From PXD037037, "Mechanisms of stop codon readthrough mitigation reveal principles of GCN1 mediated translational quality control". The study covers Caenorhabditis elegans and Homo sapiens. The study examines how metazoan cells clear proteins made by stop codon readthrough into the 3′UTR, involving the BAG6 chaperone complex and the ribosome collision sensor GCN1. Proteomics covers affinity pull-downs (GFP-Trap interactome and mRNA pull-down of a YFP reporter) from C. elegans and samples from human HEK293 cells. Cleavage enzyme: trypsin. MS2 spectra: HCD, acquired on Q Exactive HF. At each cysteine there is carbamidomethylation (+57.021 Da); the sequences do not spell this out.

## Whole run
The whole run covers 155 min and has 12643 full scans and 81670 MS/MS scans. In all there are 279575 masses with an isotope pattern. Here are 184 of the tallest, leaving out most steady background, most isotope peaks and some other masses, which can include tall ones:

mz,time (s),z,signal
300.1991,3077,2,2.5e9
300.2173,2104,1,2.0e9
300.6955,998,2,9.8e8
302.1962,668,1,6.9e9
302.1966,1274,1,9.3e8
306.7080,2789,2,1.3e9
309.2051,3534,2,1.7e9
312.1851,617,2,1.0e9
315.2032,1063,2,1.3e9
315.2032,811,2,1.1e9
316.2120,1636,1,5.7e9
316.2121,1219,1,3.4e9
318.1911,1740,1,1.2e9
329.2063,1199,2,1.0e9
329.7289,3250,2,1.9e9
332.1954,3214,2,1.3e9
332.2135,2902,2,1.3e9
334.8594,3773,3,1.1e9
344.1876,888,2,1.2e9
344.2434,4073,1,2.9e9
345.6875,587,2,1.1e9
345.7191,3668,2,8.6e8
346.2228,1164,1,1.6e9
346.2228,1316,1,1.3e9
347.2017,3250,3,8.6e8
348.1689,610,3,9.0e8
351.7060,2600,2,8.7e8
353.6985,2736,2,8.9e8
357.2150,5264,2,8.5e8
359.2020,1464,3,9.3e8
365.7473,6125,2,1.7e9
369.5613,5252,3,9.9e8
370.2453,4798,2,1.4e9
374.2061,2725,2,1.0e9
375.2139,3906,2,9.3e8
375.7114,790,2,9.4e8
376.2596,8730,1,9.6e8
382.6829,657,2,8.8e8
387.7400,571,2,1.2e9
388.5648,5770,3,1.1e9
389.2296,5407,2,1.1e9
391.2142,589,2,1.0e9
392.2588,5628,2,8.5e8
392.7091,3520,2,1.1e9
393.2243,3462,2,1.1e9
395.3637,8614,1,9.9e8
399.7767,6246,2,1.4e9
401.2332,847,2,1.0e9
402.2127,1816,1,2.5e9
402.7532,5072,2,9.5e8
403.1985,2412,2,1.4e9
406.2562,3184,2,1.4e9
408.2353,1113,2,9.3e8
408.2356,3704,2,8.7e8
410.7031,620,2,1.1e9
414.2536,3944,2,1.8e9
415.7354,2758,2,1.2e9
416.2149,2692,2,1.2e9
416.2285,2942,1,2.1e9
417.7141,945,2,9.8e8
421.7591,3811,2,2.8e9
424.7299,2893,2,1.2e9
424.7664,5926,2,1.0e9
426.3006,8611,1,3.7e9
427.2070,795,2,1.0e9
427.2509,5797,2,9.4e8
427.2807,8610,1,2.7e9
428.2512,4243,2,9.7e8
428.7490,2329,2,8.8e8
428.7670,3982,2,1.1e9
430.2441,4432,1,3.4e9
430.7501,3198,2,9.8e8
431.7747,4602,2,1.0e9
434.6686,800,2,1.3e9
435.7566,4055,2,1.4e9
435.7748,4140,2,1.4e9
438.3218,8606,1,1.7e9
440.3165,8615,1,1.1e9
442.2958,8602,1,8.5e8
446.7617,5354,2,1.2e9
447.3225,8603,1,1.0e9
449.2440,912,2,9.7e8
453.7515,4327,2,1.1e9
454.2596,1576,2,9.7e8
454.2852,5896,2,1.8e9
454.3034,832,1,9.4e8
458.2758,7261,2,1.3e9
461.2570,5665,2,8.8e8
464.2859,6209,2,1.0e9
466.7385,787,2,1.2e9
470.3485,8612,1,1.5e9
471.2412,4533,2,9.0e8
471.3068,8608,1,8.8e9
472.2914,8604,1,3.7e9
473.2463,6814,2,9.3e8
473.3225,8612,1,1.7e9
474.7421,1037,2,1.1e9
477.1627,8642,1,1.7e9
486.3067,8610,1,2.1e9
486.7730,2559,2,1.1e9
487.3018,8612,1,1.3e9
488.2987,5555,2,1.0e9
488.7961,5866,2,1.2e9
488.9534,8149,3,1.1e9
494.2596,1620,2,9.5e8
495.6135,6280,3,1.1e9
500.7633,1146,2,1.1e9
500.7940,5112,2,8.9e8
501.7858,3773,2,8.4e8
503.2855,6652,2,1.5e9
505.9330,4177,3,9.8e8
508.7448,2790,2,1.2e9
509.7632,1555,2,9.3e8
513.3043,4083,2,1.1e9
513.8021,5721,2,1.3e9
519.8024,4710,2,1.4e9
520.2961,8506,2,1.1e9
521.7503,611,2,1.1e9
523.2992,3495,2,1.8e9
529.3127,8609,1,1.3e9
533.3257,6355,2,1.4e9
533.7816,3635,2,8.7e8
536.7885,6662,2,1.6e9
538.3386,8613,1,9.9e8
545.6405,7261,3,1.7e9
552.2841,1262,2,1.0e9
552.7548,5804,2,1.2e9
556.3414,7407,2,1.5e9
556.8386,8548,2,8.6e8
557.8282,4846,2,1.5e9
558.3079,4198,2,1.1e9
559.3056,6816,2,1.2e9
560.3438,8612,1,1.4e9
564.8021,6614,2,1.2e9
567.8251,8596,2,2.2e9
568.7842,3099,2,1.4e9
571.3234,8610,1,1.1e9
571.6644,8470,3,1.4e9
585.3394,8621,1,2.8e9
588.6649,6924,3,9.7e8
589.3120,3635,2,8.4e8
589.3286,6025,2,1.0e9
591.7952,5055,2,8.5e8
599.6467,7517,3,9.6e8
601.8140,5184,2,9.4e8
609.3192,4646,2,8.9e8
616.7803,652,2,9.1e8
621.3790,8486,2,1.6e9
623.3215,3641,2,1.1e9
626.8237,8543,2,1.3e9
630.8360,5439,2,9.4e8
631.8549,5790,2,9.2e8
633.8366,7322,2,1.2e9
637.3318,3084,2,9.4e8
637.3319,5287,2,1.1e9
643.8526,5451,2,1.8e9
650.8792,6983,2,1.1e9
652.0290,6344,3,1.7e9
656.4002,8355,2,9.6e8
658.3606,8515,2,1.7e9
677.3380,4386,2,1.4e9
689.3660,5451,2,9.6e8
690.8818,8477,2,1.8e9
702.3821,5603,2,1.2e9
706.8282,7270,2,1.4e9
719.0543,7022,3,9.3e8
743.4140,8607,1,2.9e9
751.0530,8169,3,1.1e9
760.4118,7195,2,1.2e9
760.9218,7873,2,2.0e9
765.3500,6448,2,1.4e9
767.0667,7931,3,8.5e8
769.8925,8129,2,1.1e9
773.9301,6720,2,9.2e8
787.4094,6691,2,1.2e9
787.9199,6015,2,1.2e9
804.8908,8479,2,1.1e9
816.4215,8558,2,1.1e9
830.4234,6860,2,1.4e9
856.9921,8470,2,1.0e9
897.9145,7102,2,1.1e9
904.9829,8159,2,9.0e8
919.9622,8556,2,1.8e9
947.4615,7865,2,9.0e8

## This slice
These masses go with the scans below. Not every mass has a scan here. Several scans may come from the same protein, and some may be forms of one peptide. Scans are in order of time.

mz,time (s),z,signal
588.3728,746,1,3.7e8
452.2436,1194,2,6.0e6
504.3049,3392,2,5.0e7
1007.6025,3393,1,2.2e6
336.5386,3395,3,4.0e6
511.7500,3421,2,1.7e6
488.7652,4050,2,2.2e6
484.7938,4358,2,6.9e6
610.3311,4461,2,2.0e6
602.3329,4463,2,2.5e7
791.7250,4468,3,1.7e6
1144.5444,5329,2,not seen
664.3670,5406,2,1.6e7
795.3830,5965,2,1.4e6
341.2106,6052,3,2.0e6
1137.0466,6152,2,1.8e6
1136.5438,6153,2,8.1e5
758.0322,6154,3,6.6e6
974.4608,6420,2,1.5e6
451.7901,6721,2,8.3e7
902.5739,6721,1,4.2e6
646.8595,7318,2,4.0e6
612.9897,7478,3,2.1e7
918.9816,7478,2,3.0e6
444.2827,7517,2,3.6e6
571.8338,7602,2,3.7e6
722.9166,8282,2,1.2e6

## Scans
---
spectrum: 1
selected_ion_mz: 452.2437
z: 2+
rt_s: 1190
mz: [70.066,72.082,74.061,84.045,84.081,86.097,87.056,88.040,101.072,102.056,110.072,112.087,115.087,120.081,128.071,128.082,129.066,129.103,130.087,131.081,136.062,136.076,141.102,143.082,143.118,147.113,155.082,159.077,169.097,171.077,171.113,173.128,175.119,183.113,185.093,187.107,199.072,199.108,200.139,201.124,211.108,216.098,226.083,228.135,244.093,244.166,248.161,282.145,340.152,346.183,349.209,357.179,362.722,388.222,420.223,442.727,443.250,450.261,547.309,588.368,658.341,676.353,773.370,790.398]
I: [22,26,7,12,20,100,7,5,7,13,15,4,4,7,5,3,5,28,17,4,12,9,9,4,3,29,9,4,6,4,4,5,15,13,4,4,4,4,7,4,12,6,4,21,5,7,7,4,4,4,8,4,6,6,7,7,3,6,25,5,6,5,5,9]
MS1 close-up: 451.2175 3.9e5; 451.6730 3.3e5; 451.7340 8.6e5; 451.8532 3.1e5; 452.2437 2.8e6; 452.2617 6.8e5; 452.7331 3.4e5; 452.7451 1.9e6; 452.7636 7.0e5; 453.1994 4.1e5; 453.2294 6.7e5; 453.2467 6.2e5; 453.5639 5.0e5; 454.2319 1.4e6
Putative IDs:
- LNEPTTTK (99%)
Fragment matches: 147.113 = y1 +K | 248.161 = y2 +T | 349.209 = y3 +T | 450.261 = y4 +T | 547.309 = y5 +P | 676.353 = y6 +E | 790.398 = y7 +N | 228.135 = b2 +LN | 357.179 = b3 +E | 129.103 = y1-H2O | 130.087 = y1-NH3 | 658.341 = y6-H2O | 773.370 = y7-NH3 | 211.108 = b2-NH3 | 340.152 = b3-NH3 | 200.139 = a2 | 171.113 = internal PT-CO | 199.108 = internal PT | 216.098 = internal NE-CO | 226.083 = internal NE-H2O | 244.093 = internal NE | 70.066 = P immonium | 74.061 = T immonium | 84.045 = E-H2O immonium | 84.081 = K-NH3 immonium | 86.097 = L/I immonium | 87.056 = N immonium | 102.056 = E immonium

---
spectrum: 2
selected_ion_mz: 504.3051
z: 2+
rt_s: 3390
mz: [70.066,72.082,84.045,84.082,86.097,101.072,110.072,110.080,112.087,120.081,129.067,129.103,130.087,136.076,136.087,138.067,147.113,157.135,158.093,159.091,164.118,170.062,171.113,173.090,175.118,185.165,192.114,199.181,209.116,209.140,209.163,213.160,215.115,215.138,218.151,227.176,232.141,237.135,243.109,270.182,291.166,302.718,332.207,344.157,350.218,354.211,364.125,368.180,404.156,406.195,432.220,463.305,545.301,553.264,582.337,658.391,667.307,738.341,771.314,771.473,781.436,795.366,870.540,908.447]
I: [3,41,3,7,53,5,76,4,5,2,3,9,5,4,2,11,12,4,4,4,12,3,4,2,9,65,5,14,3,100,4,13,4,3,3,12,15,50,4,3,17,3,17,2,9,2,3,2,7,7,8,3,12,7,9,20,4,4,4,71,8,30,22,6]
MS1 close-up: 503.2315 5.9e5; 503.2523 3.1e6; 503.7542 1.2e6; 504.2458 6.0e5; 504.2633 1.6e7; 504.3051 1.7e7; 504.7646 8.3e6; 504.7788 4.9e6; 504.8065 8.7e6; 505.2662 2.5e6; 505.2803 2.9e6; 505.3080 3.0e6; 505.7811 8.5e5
Putative IDs:
- HVILLAEGR (99%)
Fragment matches: 175.118 = y1 +R | 232.141 = y2 +G | 432.220 = y4 +AE | 545.301 = y5 +L | 658.391 = y6 +L | 771.473 = y7 +I | 870.540 = y8 +V | 237.135 = b2 +HV | 350.218 = b3 +I | 463.305 = b4 +L | 158.093 = y1-NH3 | 215.115 = y2-NH3 | 344.157 = y3-NH3 | 332.207 = b3-H2O | 209.140 = a2 | 185.165 = internal VI-CO | 199.181 = internal IL-CO | 213.160 = internal VI | 227.176 = internal IL | 72.082 = V immonium | 84.045 = E-H2O immonium | 86.097 = L/I immonium | 110.072 = H immonium | 112.087 = R-NH3 immonium

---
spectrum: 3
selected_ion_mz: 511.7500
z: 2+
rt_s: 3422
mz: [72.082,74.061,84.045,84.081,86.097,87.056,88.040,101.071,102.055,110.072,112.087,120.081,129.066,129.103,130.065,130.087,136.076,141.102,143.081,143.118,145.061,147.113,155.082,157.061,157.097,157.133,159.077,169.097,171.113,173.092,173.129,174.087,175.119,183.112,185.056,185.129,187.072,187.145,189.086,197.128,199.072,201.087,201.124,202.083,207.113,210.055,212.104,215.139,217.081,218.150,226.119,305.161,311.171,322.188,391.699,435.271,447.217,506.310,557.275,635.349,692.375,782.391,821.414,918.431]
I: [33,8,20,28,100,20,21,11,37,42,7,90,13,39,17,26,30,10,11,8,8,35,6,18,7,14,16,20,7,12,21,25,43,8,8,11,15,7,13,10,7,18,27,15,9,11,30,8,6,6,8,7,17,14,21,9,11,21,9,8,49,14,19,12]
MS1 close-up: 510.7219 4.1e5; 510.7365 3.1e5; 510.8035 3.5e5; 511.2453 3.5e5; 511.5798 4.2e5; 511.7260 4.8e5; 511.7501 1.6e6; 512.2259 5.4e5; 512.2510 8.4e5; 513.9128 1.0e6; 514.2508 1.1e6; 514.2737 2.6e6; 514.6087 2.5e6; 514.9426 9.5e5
Putative IDs:
- NSEGEALFR (99%)
Fragment matches: 175.119 = y1 +R | 322.188 = y2 +F | 435.271 = y3 +L | 506.310 = y4 +A | 635.349 = y5 +E | 692.375 = y6 +G | 821.414 = y7 +E | 202.083 = b2 +NS | 305.161 = y2-NH3 | 185.056 = b2-NH3 | 87.056 = a1 | 174.087 = a2 | 84.045 = E-H2O immonium | 86.097 = L/I immonium | 102.055 = E immonium | 112.087 = R-NH3 immonium | 120.081 = F immonium

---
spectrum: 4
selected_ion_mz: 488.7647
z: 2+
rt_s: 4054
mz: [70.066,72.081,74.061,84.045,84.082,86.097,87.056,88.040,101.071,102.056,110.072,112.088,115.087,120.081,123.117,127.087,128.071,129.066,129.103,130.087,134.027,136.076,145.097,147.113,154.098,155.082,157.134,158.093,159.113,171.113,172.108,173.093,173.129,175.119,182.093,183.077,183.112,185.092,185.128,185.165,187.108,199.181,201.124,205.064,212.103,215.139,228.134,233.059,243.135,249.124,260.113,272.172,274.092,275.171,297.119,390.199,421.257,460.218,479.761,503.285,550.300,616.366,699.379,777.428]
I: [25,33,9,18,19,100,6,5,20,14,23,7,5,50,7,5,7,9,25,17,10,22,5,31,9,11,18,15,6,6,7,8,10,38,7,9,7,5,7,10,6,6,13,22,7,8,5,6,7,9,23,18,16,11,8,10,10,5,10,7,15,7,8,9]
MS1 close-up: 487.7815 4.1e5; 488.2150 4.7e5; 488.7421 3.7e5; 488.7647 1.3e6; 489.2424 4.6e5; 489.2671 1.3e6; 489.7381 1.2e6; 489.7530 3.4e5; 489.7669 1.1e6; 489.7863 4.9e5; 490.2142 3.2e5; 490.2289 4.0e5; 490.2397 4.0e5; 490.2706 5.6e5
Putative IDs:
- QANIEFVR (98%)
Fragment matches: 175.119 = y1 +R | 421.257 = y3 +FV | 550.300 = y4 +E | 777.428 = y6 +NI | 158.093 = y1-NH3 | 182.093 = b2-H2O | 183.077 = b2-NH3 | 297.119 = b3-NH3 | 101.071 = a1 | 172.108 = a2 | 479.761 = p-H2O^2+ | 390.199 = internal IEF | 72.081 = V immonium | 84.045 = E-H2O immonium | 86.097 = L/I immonium | 87.056 = N immonium | 102.056 = E immonium | 112.088 = R-NH3 immonium | 120.081 = F immonium

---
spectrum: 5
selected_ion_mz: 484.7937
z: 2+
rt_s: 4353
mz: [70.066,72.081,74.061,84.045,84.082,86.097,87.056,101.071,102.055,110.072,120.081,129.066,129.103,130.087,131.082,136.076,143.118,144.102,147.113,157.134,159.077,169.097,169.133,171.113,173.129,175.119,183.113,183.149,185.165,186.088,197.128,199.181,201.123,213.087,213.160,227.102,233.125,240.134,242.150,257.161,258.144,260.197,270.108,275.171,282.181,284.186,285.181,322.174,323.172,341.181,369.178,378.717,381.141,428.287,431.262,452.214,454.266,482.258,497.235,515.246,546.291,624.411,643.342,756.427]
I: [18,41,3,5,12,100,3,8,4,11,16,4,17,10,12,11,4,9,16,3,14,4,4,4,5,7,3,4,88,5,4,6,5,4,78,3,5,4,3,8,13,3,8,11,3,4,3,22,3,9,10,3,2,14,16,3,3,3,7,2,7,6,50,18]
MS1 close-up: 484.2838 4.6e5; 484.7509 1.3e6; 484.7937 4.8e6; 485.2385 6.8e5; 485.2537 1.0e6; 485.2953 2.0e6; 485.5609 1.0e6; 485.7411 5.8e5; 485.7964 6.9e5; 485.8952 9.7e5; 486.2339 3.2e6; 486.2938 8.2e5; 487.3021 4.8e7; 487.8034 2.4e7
Putative IDs:
- VLLPDGVQK (99%)
Fragment matches: 147.113 = y1 +K | 275.171 = y2 +Q | 431.262 = y4 +GV | 546.291 = y5 +D | 643.342 = y6 +P | 322.174 = y6^2+ | 756.427 = y7 +L | 378.717 = y7^2+ | 213.160 = b2 +VL | 129.103 = y1-H2O | 130.087 = y1-NH3 | 257.161 = y2-H2O | 258.144 = y2-NH3 | 185.165 = a2 | 213.087 = internal PD | 270.108 = internal PDG | 369.178 = internal PDGV | 497.235 = internal PDGVQ | 70.066 = P immonium | 72.081 = V immonium | 84.045 = Q-NH3 immonium | 84.082 = K-NH3 immonium | 86.097 = L/I immonium | 101.071 = Q immonium

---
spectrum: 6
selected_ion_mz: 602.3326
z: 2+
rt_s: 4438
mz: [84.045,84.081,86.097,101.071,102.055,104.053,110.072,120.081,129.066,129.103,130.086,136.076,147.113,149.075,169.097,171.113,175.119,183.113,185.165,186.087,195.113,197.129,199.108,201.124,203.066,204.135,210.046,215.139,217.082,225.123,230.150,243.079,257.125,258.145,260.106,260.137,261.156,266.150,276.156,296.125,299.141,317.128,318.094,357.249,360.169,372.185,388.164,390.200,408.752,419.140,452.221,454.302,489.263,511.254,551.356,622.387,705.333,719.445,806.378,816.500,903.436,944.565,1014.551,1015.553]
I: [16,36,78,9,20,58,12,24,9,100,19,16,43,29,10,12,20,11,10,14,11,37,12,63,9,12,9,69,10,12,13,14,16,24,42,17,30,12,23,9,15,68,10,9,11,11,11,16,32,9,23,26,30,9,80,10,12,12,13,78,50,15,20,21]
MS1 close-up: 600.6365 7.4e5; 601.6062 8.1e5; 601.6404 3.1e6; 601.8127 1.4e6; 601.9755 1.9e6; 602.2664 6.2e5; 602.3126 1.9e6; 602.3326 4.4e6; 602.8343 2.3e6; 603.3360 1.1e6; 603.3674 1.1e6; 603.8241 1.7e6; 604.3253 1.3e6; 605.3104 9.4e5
Putative IDs:
- MQGAPPAPPPLK (99%)
Fragment matches: 147.113 = y1 +K | 357.249 = y3 +PL | 454.302 = y4 +P | 551.356 = y5 +P | 622.387 = y6 +A | 719.445 = y7 +P | 816.500 = y8 +P | 408.752 = y8^2+ | 944.565 = y10 +GA | 260.106 = b2 +MQ | 317.128 = b3 +G | 388.164 = b4 +A | 129.103 = y1-H2O | 130.086 = y1-NH3 | 243.079 = b2-NH3 | 360.169 = a4 | 257.125 = internal QGA | 266.150 = internal APP | 84.045 = Q-NH3 immonium | 84.081 = K-NH3 immonium | 86.097 = L/I immonium | 101.071 = Q immonium | 104.053 = M immonium

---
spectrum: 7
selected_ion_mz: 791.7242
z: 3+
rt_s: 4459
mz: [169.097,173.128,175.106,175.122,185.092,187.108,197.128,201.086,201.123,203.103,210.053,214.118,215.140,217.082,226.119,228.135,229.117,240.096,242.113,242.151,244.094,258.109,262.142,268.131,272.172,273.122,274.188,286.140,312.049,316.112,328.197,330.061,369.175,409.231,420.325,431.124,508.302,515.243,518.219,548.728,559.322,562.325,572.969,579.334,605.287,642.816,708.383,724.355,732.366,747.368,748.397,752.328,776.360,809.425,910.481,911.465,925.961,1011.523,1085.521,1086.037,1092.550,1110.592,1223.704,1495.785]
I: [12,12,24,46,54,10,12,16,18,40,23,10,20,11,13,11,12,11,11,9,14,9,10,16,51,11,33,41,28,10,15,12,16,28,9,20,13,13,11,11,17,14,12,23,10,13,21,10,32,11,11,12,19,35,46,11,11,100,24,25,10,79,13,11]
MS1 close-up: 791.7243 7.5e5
Putative IDs:
- TTTTTDEQGNTIVTTTEAVHPR (99%)
Fragment matches: 175.122 = y1 +R | 272.172 = y2 +P | 409.231 = y3 +H | 508.302 = y4 +V | 579.334 = y5 +A | 708.383 = y6 +E | 809.425 = y7 +T | 910.481 = y8 +T | 1011.523 = y9 +T | 1110.592 = y10 +V | 1495.785 = y14 | 748.397 = y14^2+ | 1086.037 = y20^2+ | 724.355 = y20^3+ | 203.103 = b2 +TT | 925.961 = y17-NH3^2+ | 185.092 = b2-H2O | 286.140 = b3-H2O | 175.106 = a2 | 173.128 = internal VT-CO | 197.128 = internal TI-H2O | 201.086 = internal EA | 201.123 = internal VT | 215.140 = internal TI | 217.082 = internal TD | 240.096 = internal EQ-H2O | 258.109 = internal EQ

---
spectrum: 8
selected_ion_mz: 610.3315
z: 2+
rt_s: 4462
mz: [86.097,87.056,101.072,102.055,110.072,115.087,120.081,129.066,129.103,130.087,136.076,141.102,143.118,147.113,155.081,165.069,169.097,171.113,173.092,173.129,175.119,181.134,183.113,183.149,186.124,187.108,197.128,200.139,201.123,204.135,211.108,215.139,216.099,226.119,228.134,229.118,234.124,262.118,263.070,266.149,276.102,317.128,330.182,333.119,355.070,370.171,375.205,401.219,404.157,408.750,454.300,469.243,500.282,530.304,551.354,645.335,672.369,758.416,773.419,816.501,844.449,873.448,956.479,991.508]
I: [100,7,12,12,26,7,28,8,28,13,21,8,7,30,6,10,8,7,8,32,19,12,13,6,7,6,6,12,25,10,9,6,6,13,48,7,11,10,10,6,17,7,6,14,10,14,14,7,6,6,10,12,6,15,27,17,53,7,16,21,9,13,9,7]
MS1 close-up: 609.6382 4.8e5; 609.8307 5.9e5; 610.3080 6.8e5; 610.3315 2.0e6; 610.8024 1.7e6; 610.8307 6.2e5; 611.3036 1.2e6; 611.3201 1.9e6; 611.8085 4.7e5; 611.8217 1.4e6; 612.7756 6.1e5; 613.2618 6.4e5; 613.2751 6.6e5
Putative IDs:
- INFATPGSQVGK isolated at M+1 (90%)
Fragment matches: 147.113 = y1 +K | 204.135 = y2 +G | 672.369 = y7 | 773.419 = y8 +T | 844.449 = y9 +A | 991.508 = y10 +F | 228.134 = b2 +IN | 375.205 = b3 +F | 129.103 = y1-H2O | 130.087 = y1-NH3 | 186.124 = y2-H2O | 187.108 = y2-NH3 | 500.282 = y5-H2O | 211.108 = b2-NH3 | 200.139 = a2 | 370.171 = internal PGSQ | 469.243 = internal PGSQV | 86.097 = L/I immonium | 87.056 = N immonium | 101.072 = Q immonium | 120.081 = F immonium
Likely interfering peptide: M(ox)QGAPPAPPPLK (2+, m/z 610.33): 276.102 = b2 | 404.157 = b4 | 454.300 = y4 | 551.354 = y5 | 816.501 = y8

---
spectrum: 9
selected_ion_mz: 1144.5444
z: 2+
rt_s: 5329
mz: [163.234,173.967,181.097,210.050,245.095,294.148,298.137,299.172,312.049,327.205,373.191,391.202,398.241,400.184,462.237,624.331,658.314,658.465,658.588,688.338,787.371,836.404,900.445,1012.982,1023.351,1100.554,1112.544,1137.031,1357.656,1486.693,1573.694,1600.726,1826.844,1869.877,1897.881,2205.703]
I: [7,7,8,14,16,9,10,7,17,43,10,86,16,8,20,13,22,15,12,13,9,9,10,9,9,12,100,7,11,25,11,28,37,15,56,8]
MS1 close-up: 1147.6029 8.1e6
Putative IDs:
- LRDGTDEISQELENPEAPM(ox)K (90%)
Fragment matches: 294.148 = y2 +M(ox)K | 391.202 = y3 +P | 462.237 = y4 +A | 688.338 = y6 +PE | 658.314 = b6 | 787.371 = b7 +E | 900.445 = b8 +I | 1357.656 = b12 | 1486.693 = b13 +E | 1600.726 = b14 +N | 1826.844 = b16 +PE | 1897.881 = b17 +A | 327.205 = y3-CH4SO | 373.191 = y3-H2O | 398.241 = y4-CH4SO | 1869.877 = a17 | 1112.544 = p-CH4SO^2+ | 245.095 = internal PM(ox)

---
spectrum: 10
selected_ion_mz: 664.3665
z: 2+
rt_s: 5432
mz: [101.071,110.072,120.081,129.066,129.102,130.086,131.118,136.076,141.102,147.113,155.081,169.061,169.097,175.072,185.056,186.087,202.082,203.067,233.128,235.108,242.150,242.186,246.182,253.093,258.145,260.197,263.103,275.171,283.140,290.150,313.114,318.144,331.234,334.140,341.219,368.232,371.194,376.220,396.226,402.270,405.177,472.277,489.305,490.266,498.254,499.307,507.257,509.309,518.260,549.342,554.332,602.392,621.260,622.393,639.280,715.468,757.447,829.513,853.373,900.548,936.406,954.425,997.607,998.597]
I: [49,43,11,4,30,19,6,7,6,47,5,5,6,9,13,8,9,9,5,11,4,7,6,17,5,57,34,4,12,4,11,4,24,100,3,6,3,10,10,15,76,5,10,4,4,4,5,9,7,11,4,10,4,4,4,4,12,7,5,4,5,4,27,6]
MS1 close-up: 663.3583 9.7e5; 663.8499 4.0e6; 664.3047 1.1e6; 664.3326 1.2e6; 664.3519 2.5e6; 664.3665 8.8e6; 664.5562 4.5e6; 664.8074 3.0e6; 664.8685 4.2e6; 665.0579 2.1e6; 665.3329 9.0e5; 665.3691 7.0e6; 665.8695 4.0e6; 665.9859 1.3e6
Putative IDs:
- DSQPANILLTQK (99%)
Fragment matches: 147.113 = y1 +K | 275.171 = y2 +Q | 376.220 = y3 +T | 489.305 = y4 +L | 602.392 = y5 +L | 715.468 = y6 +I | 829.513 = y7 +N | 900.548 = y8 +A | 997.607 = y9 +P | 499.307 = y9^2+ | 203.067 = b2 +DS | 129.102 = y1-H2O | 130.086 = y1-NH3 | 258.145 = y2-NH3 | 472.277 = y4-NH3 | 554.332 = y10-H2O^2+ | 185.056 = b2-H2O | 313.114 = b3-H2O | 175.072 = a2 | 283.140 = internal PAN | 341.219 = internal NIL | 396.226 = internal PANI | 509.309 = internal PANIL | 622.393 = internal PANILL | 101.071 = Q immonium

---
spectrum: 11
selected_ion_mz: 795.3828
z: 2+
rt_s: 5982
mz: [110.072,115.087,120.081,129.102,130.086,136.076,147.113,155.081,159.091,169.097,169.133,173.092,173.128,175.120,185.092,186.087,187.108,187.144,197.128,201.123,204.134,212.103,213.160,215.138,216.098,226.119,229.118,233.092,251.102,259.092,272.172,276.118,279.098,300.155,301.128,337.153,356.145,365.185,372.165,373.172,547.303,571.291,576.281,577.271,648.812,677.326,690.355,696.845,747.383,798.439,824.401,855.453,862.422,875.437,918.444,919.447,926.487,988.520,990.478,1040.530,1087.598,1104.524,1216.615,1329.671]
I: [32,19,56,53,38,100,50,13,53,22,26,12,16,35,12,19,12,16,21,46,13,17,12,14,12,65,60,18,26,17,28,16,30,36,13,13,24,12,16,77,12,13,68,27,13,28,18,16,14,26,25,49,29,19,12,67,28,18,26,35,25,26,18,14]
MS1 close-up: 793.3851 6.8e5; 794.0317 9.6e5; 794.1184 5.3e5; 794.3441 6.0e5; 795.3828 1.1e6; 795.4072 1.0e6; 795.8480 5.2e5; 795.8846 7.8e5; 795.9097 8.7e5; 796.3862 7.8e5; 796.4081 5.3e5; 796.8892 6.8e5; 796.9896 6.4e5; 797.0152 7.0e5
Putative IDs:
- VEAWNAGPAM(ox)FQPR (99%)
Fragment matches: 175.120 = y1 +R | 272.172 = y2 +P | 547.303 = y4 +FQ | 862.422 = y7 +PAM(ox) | 919.447 = y8 +G | 990.478 = y9 +A | 1104.524 = y10 +N | 229.118 = b2 +VE | 300.155 = b3 +A | 926.487 = y9-CH4SO | 1040.530 = y10-CH4SO | 201.123 = a2 | 226.119 = internal AGP | 372.165 = internal AWN | 120.081 = F immonium | 159.091 = W immonium

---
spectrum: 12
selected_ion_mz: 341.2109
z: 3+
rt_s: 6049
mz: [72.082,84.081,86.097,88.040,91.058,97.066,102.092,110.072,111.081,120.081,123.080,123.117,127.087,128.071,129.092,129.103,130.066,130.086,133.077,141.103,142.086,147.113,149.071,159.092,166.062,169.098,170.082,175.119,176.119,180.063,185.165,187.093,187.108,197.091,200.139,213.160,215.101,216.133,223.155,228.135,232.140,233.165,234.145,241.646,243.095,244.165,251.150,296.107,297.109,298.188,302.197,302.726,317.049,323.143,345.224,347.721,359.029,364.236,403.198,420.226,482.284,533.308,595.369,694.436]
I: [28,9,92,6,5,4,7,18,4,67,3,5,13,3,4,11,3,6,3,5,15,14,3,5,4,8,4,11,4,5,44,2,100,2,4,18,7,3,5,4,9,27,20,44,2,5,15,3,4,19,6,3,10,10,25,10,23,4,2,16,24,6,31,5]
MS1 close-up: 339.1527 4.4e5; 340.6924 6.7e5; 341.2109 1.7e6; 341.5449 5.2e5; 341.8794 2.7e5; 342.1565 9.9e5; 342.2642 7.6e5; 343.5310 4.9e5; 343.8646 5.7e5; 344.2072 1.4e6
Putative IDs:
- DVIVLHLGR (99%)
Fragment matches: 175.119 = y1 +R | 232.140 = y2 +G | 345.224 = y3 +L | 482.284 = y4 +H | 241.646 = y4^2+ | 595.369 = y5 +L | 298.188 = y5^2+ | 694.436 = y6 +V | 347.721 = y6^2+ | 215.101 = b2 +DV | 197.091 = b2-H2O | 88.040 = a1 | 187.108 = a2 | 185.165 = internal VI-CO | 213.160 = internal VI | 223.155 = internal LH-CO | 251.150 = internal LH | 364.236 = internal LHL | 72.082 = V immonium | 86.097 = L/I immonium | 110.072 = H immonium

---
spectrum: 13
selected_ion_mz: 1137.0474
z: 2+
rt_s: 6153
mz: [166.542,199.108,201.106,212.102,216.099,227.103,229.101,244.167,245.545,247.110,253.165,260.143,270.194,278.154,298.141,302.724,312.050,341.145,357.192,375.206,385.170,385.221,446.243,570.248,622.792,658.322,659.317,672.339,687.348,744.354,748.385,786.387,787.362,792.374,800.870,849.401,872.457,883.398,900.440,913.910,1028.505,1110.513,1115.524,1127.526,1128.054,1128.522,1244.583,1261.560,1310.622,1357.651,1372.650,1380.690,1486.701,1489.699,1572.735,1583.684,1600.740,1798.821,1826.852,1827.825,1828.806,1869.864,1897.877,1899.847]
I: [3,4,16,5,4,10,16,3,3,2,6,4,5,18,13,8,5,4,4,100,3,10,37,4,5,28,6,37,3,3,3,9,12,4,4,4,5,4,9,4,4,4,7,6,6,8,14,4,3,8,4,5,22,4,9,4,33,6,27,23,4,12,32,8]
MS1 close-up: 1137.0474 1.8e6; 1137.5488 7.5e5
Putative IDs:
- LRDGTDEISQELENPEAPMK isolated at M+1 (99%)
Fragment matches: 278.154 = y2 +MK | 375.206 = y3 +P | 446.243 = y4 +A | 672.339 = y6 +PE | 786.387 = y7 +N | 1028.505 = y9 +LE | 1372.650 = y12 +SQE | 270.194 = b2 +LR | 385.221 = b3 +D | 658.322 = b6 +GTD | 787.362 = b7 +E | 900.440 = b8 +I | 1115.524 = b10 +SQ | 1244.583 = b11 +E | 622.792 = b11^2+ | 1357.651 = b12 +L | 1486.701 = b13 +E | 1600.740 = b14 +N | 800.870 = b14^2+ | 849.401 = b15^2+ +P | 1826.852 = b16 +E | 913.910 = b16^2+ | 1897.877 = b17 +A | 260.143 = y2-H2O | 1869.864 = y17-H2O | 253.165 = b2-NH3 | 883.398 = b8-NH3 | 792.374 = b14-NH3^2+ | 1127.526 = p-H2O^2+ | 199.108 = internal PE-CO | 201.106 = internal PM-CO | 212.102 = internal NP | 216.099 = internal SQ | 227.103 = internal PE | 229.101 = internal PM | 298.141 = internal PEA | 341.145 = internal ENP

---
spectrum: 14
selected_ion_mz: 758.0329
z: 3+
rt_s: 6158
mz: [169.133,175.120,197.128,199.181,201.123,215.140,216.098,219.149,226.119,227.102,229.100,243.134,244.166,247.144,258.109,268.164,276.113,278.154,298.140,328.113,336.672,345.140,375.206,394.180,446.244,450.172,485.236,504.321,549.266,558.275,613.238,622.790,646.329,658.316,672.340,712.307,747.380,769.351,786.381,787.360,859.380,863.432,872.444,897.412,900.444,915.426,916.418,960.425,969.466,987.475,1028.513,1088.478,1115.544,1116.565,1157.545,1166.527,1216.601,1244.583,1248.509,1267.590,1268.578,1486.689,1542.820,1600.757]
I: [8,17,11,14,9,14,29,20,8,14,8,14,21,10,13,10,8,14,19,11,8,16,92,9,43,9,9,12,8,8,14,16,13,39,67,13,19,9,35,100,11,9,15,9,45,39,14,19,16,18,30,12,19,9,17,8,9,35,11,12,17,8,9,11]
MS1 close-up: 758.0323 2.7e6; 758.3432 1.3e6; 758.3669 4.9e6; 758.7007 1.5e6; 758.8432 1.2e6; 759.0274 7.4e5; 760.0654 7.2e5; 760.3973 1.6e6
Compared with scan 9, the neutral mass is about 16.00 Da lighter. The peaks in common include scan 9's b6, b7, b8, b13 and b14. Moved by the same mass: that scan's y2 to 278.154, y3 to 375.206, y4 to 446.244, y6 to 672.340.
Putative IDs:
- LRDGTDEISQELENPEAPMK (99%)
Fragment matches: 278.154 = y2 +MK | 375.206 = y3 +P | 446.244 = y4 +A | 672.340 = y6 +PE | 336.672 = y6^2+ | 786.381 = y7 +N | 915.426 = y8 +E | 1028.513 = y9 +L | 1157.545 = y10 +E | 658.316 = b6 | 787.360 = b7 +E | 394.180 = b7^2+ | 900.444 = b8 +I | 987.475 = b9 +S | 1115.544 = b10 +Q | 558.275 = b10^2+ | 1244.583 = b11 +E | 622.790 = b11^2+ | 1486.689 = b13 +LE | 1600.757 = b14 +N | 897.412 = y8-H2O | 1267.590 = y11-H2O | 1268.578 = y11-NH3 | 769.351 = b7-H2O | 969.466 = b9-H2O | 485.236 = b9-H2O^2+ | 549.266 = b10-H2O^2+ | 872.444 = a8 | 201.123 = internal IS | 215.140 = internal EI-CO | 216.098 = internal SQ | 227.102 = internal PE | 229.100 = internal PM | 243.134 = internal EI | 258.109 = internal QE | 298.140 = internal PEA | 345.140 = internal SQE

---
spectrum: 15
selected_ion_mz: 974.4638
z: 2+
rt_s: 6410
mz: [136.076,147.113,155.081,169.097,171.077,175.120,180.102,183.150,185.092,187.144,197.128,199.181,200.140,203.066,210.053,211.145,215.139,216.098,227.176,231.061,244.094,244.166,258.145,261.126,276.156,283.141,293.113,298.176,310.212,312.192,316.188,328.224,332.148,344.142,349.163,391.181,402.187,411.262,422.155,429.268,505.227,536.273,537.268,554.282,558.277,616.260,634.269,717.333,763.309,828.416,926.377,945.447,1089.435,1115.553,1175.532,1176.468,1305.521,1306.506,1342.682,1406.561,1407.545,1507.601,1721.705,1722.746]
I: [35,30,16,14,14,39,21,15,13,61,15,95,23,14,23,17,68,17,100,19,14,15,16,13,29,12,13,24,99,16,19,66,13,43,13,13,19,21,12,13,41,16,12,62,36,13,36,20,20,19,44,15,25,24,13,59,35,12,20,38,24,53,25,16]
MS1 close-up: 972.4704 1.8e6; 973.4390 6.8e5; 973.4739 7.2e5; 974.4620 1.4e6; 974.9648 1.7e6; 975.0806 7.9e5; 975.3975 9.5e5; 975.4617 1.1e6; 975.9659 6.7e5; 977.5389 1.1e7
Putative IDs:
- LLTLTTESYYEENDEK (99%)
Fragment matches: 147.113 = y1 +K | 276.156 = y2 +E | 391.181 = y3 +D | 505.227 = y4 +N | 634.269 = y5 +E | 763.309 = y6 +E | 926.377 = y7 +Y | 1089.435 = y8 +Y | 1176.468 = y9 +S | 1305.521 = y10 +E | 1406.561 = y11 +T | 1507.601 = y12 +T | 227.176 = b2 +LL | 328.224 = b3 +T | 258.145 = y2-H2O | 616.260 = y5-H2O | 310.212 = b3-H2O | 199.181 = a2 | 187.144 = internal LT-CO | 197.128 = internal LT-H2O | 215.139 = internal LT | 216.098 = internal EN-CO | 244.094 = internal EN | 293.113 = internal YE | 298.176 = internal TLT-H2O | 316.188 = internal TLT | 332.148 = internal TTE | 422.155 = internal YEE | 429.268 = internal LTLT | 136.076 = Y immonium

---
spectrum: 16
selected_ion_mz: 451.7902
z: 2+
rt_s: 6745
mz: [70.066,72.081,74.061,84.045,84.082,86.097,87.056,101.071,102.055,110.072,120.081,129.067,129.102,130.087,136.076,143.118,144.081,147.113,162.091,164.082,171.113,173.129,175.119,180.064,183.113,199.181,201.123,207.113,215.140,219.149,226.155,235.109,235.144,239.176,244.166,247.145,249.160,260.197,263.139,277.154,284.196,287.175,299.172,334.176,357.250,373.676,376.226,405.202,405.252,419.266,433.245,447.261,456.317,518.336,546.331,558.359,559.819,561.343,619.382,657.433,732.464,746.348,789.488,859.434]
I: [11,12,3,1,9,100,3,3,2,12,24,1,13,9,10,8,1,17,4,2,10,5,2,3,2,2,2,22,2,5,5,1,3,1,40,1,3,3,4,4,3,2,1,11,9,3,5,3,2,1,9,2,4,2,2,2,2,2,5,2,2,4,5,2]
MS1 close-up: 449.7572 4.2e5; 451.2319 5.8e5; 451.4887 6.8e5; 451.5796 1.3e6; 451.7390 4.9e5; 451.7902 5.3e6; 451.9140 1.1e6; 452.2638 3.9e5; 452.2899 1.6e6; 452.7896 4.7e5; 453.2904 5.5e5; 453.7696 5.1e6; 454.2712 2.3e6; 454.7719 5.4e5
Putative IDs:
- LGLYVLPK (99%)
Fragment matches: 147.113 = y1 +K | 244.166 = y2 +P | 357.250 = y3 +L | 456.317 = y4 +V | 619.382 = y5 +Y | 732.464 = y6 +L | 789.488 = y7 +G | 171.113 = b2 +LG | 284.196 = b3 +L | 447.261 = b4 +Y | 546.331 = b5 +V | 129.102 = y1-H2O | 130.087 = y1-NH3 | 226.155 = y2-H2O | 143.118 = a2 | 419.266 = a4 | 518.336 = a5 | 235.144 = internal YV-CO | 249.160 = internal LY-CO | 263.139 = internal YV | 277.154 = internal LY | 334.176 = internal GLY | 376.226 = internal LYV | 433.245 = internal GLYV | 70.066 = P immonium | 72.081 = V immonium | 84.082 = K-NH3 immonium | 86.097 = L/I immonium | 136.076 = Y immonium

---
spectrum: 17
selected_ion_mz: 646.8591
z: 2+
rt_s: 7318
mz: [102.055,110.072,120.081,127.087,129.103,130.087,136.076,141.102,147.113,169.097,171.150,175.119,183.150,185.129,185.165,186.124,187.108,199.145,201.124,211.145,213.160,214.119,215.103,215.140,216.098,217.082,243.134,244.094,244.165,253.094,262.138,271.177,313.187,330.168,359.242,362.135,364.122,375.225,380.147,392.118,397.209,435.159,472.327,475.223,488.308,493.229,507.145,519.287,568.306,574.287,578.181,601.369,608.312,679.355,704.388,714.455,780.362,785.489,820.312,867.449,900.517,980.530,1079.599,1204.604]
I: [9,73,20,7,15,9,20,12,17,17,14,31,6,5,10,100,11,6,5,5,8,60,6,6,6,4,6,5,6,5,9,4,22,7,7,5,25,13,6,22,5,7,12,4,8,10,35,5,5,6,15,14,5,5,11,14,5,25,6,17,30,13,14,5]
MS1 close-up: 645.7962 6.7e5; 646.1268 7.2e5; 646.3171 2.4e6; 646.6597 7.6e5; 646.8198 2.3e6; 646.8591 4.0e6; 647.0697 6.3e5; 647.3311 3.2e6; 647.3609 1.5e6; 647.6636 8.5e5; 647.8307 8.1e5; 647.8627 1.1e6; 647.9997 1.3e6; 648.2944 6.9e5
Putative IDs:
- NVVLYSEILDK (99%)
Fragment matches: 147.113 = y1 +K | 262.138 = y2 +D | 375.225 = y3 +L | 488.308 = y4 +I | 704.388 = y6 +SE | 867.449 = y7 +Y | 980.530 = y8 +L | 1079.599 = y9 +V | 214.119 = b2 +NV | 313.187 = b3 +V | 129.103 = y1-H2O | 130.087 = y1-NH3 | 186.124 = a2 | 330.168 = internal SEI | 362.135 = internal YSE-H2O | 380.147 = internal YSE | 493.229 = internal LYSE | 102.055 = E immonium | 136.076 = Y immonium

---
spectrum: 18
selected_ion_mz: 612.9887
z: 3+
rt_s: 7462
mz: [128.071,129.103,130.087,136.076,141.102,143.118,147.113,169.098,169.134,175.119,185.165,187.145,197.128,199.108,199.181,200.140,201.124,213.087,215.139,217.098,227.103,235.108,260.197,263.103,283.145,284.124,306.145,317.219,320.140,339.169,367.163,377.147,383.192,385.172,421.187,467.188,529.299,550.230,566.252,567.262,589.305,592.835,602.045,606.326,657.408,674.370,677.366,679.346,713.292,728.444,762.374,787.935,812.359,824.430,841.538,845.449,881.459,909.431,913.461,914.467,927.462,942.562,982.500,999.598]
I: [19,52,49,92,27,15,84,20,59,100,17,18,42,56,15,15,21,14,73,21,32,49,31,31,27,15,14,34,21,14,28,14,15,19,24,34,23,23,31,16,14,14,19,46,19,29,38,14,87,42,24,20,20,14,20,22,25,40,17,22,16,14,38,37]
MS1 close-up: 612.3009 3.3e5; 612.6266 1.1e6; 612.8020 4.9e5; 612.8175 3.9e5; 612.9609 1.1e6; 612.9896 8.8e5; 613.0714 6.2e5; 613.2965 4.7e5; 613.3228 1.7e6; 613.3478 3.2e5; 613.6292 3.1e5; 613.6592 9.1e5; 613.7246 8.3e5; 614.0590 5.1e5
Putative IDs:
- FDNLYGIRESLPDGIK (99%)
Fragment matches: 147.113 = y1 +K | 260.197 = y2 +I | 317.219 = y3 +G | 529.299 = y5 +PD | 592.835 = y11^2+ | 674.370 = y12^2+ +Y | 787.935 = y14^2+ +NL | 845.449 = y15^2+ +D | 263.103 = b2 +FD | 377.147 = b3 +N | 129.103 = y1-H2O | 130.087 = y1-NH3 | 235.108 = a2 | 383.192 = internal LPDG | 136.076 = Y immonium

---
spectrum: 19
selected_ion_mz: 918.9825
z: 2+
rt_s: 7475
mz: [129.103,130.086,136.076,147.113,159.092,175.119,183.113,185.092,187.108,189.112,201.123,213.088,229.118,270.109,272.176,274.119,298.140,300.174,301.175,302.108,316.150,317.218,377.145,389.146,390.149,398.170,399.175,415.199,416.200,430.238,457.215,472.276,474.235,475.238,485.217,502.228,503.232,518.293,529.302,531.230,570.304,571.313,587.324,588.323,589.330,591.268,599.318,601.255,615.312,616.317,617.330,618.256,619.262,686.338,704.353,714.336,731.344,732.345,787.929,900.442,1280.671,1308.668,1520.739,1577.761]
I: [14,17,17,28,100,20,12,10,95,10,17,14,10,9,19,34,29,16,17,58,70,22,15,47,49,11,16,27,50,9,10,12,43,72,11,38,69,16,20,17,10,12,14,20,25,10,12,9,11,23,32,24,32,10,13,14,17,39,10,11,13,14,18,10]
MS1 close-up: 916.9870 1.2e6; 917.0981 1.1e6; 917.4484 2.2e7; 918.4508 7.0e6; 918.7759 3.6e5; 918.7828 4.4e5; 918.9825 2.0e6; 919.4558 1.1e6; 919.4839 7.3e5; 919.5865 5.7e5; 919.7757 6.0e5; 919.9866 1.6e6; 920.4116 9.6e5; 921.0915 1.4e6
Same neutral mass as scan 18, in a different charge state and at about the same time. Recurring here: scan 18's b3, y1, y3, y5 and y14^2+.
Putative IDs:
- FDNLYGIRESLPDGIK (90%)
Fragment matches: 147.113 = y1 +K | 317.218 = y3 +GI | 529.302 = y5 +PD | 787.929 = y14^2+ | 377.145 = b3 +FDN | 1308.668 = b11 | 1520.739 = b13 +PD | 1577.761 = b14 +G | 129.103 = y1-H2O | 130.086 = y1-NH3 | 1280.671 = a11 | 136.076 = Y immonium

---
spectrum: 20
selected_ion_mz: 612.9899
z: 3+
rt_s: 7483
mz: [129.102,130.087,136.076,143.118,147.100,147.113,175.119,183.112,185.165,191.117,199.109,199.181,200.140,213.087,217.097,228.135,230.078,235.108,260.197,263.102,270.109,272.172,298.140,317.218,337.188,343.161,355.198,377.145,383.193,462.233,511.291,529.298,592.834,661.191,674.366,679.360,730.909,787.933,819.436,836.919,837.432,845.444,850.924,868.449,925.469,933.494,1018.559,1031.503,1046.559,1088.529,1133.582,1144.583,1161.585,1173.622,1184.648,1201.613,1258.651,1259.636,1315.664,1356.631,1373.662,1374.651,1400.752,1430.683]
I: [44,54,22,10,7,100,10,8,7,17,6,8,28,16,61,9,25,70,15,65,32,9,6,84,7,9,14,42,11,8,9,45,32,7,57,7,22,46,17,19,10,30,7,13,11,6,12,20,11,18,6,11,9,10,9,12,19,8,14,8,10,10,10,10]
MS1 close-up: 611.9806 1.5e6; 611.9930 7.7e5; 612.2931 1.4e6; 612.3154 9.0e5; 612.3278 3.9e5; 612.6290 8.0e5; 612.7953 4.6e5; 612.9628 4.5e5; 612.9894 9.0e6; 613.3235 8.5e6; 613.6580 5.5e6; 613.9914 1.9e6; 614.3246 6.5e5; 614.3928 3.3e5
The same neutral mass as scan 19, in a different charge state and at about the same time. Recurring here: scan 19's b3, y1, y3, y5 and y14^2+.
Putative IDs:
- FDNLYGIRESLPDGIK (99%)
Fragment matches: 147.113 = y1 +K | 260.197 = y2 +I | 317.218 = y3 +G | 529.298 = y5 +PD | 592.834 = y11^2+ | 674.366 = y12^2+ +Y | 730.909 = y13^2+ +L | 787.933 = y14^2+ +N | 845.444 = y15^2+ +D | 263.102 = b2 +FD | 377.145 = b3 +N | 129.102 = y1-H2O | 130.087 = y1-NH3 | 511.291 = y5-H2O | 836.919 = b15-H2O^2+ | 235.108 = a2 | 200.140 = internal NL-CO | 213.087 = internal PD | 228.135 = internal NL | 230.078 = internal DN | 270.109 = internal PDG | 343.161 = internal DNL | 383.193 = internal LPDG | 136.076 = Y immonium

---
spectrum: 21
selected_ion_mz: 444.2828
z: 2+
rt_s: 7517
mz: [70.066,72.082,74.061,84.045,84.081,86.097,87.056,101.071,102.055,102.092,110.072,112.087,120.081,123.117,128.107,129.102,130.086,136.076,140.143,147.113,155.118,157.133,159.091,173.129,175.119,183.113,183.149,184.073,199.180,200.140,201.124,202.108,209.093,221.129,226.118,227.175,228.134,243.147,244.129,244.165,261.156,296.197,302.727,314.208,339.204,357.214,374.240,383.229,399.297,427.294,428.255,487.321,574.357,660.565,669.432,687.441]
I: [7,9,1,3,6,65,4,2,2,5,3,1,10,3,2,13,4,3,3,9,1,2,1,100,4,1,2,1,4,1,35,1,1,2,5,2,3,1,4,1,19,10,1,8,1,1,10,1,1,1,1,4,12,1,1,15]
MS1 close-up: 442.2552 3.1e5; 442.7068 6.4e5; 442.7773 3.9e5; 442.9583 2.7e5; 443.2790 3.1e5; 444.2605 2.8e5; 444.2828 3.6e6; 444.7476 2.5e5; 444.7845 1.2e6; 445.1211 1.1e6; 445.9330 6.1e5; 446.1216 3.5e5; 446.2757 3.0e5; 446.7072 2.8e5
Putative IDs:
- SLLSLLNK (99%)
Fragment matches: 147.113 = y1 +K | 261.156 = y2 +N | 374.240 = y3 +L | 487.321 = y4 +L | 244.165 = y4^2+ | 574.357 = y5 +S | 687.441 = y6 +L | 201.124 = b2 +SL | 314.208 = b3 +L | 129.102 = y1-H2O | 130.086 = y1-NH3 | 243.147 = y2-H2O | 244.129 = y2-NH3 | 357.214 = y3-NH3 | 669.432 = y6-H2O | 183.113 = b2-H2O | 296.197 = b3-H2O | 383.229 = b4-H2O | 173.129 = a2 | 199.180 = internal LL-CO | 200.140 = internal LN-CO | 227.175 = internal LL | 228.134 = internal LN | 427.294 = internal LLSL | 84.081 = K-NH3 immonium | 86.097 = L/I immonium | 87.056 = N immonium

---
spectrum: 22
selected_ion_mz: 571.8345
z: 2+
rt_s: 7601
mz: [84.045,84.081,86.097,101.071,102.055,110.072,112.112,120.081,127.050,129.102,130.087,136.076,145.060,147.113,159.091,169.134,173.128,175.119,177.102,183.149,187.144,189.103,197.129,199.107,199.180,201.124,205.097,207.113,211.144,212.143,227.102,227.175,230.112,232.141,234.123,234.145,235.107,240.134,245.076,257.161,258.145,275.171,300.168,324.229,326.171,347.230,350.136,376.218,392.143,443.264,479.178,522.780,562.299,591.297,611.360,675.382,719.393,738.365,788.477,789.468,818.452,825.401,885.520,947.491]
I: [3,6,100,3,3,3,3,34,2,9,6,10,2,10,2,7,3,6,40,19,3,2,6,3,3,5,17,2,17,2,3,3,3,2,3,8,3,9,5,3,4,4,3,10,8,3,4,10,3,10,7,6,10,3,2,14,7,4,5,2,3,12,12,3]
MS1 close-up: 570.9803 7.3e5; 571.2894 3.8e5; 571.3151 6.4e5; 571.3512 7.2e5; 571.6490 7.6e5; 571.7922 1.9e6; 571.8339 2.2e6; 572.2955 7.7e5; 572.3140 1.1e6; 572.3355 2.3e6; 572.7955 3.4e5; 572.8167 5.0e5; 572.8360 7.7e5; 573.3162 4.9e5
Putative IDs:
- GSIPLLWTQK (99%)
Fragment matches: 147.113 = y1 +K | 275.171 = y2 +Q | 376.218 = y3 +T | 562.299 = y4 +W | 675.382 = y5 +L | 885.520 = y7 +PL | 443.264 = y7^2+ | 145.060 = b2 +GS | 258.145 = b3 +I | 129.102 = y1-H2O | 130.087 = y1-NH3 | 257.161 = y2-H2O | 127.050 = b2-H2O | 240.134 = b3-H2O | 324.229 = internal IPL | 84.045 = Q-NH3 immonium | 84.081 = K-NH3 immonium | 86.097 = L/I immonium | 101.071 = Q immonium | 159.091 = W immonium

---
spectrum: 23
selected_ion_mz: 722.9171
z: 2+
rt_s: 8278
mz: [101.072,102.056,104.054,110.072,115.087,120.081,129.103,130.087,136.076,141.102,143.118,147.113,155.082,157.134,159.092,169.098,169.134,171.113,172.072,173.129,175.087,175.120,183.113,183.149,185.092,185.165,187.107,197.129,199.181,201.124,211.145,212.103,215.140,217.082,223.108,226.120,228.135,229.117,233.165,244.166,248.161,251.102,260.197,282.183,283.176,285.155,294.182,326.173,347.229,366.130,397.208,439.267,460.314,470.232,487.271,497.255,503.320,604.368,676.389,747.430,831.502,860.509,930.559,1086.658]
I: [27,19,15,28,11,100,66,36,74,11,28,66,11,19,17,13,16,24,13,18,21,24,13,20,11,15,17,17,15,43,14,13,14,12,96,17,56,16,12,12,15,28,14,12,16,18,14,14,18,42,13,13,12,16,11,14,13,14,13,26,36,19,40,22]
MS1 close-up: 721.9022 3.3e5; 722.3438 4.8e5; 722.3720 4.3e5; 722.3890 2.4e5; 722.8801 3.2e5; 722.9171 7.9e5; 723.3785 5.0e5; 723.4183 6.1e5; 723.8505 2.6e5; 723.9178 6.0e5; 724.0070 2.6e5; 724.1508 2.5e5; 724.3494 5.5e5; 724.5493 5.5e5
Putative IDs:
- GLGMGVVGGITGVVTK (99%)
Fragment matches: 147.113 = y1 +K | 248.161 = y2 +T | 347.229 = y3 +V | 503.320 = y5 +GV | 604.368 = y6 +T | 831.502 = y9 +GGI | 930.559 = y10 +V | 1086.658 = y12 +GV | 171.113 = b2 +GL | 228.135 = b3 +G | 129.103 = y1-H2O | 130.087 = y1-NH3 | 497.255 = b6-H2O | 143.118 = a2 | 104.054 = M immonium

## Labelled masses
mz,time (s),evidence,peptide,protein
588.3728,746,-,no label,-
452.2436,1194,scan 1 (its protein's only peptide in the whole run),LNEPTTTK,DUF1279 domain-containing protein (Q9U237) (rests on one peptide)
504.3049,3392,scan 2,HVILLAEGR,ahcy-1
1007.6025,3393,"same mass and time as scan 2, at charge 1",HVILLAEGR,ahcy-1
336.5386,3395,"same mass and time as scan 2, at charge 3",HVILLAEGR,ahcy-1
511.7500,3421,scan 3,NSEGEALFR,frm-1
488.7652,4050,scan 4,QANIEFVR,sacm-1l
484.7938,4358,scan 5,VLLPDGVQK,frm-1
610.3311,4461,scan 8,INFATPGSQVGK isolated at M+1,-
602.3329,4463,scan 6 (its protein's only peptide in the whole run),MQGAPPAPPPLK,C08F8.9 (rests on one peptide)
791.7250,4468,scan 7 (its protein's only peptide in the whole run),TTTTTDEQGNTIVTTTEAVHPR,mua-3 (rests on one peptide)
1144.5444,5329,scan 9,LRDGTDEISQELENPEAPM(ox)K,mrpl-28
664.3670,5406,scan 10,DSQPANILLTQK,C14F11.4
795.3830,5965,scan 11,VEAWNAGPAM(ox)FQPR,mrps-34
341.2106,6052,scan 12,DVIVLHLGR,vps-13a
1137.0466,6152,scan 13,LRDGTDEISQELENPEAPMK isolated at M+1,mrpl-28
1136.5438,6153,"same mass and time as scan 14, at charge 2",LRDGTDEISQELENPEAPMK,mrpl-28
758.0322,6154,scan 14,LRDGTDEISQELENPEAPMK,mrpl-28
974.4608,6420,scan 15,LLTLTTESYYEENDEK,mrpl-28
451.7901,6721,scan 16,LGLYVLPK,ahcy-1
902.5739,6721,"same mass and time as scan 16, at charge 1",LGLYVLPK,ahcy-1
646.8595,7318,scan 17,NVVLYSEILDK,mrpl-28
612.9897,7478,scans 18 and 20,FDNLYGIRESLPDGIK,ahcy-1
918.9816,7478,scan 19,FDNLYGIRESLPDGIK,ahcy-1
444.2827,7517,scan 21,SLLSLLNK,vps-13a
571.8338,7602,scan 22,GSIPLLWTQK,sacm-1l
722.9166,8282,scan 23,GLGMGVVGGITGVVTK,vps-13a

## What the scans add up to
- Scans 2, 16, 18, 19 and 20: 3 peptides of Adenosylhomocysteinase (ahcy-1, P27604). These scans cover residues 191-206, 337-345 and 386-393 of its 437 residues.
- Scans 3 and 5: 2 peptides of Moesin/ezrin/radixin homolog 1 (frm-1, G5EEG8). These scans cover residues 29-37 and 44-52 of its 4648 residues.
- Scans 4 and 22: 2 peptides of Phosphatidylinositol-3-phosphatase SAC1 (sacm-1l, Q93641). These scans cover residues 274-283 and 344-351 of its 598 residues.
- Scans 9, 13, 14, 15 and 17: 3 peptides of Large ribosomal subunit protein bL28m (mrpl-28, O76606). These scans cover residues 139-149, 194-209 and 265-284 of its 310 residues.
- Scans 12, 21 and 23: 3 peptides of Vacuolar protein sorting-associated protein 13 (vps-13a, Q94010). These scans cover residues 1225-1233, 1867-1874 and 3005-3020 of its 3212 residues.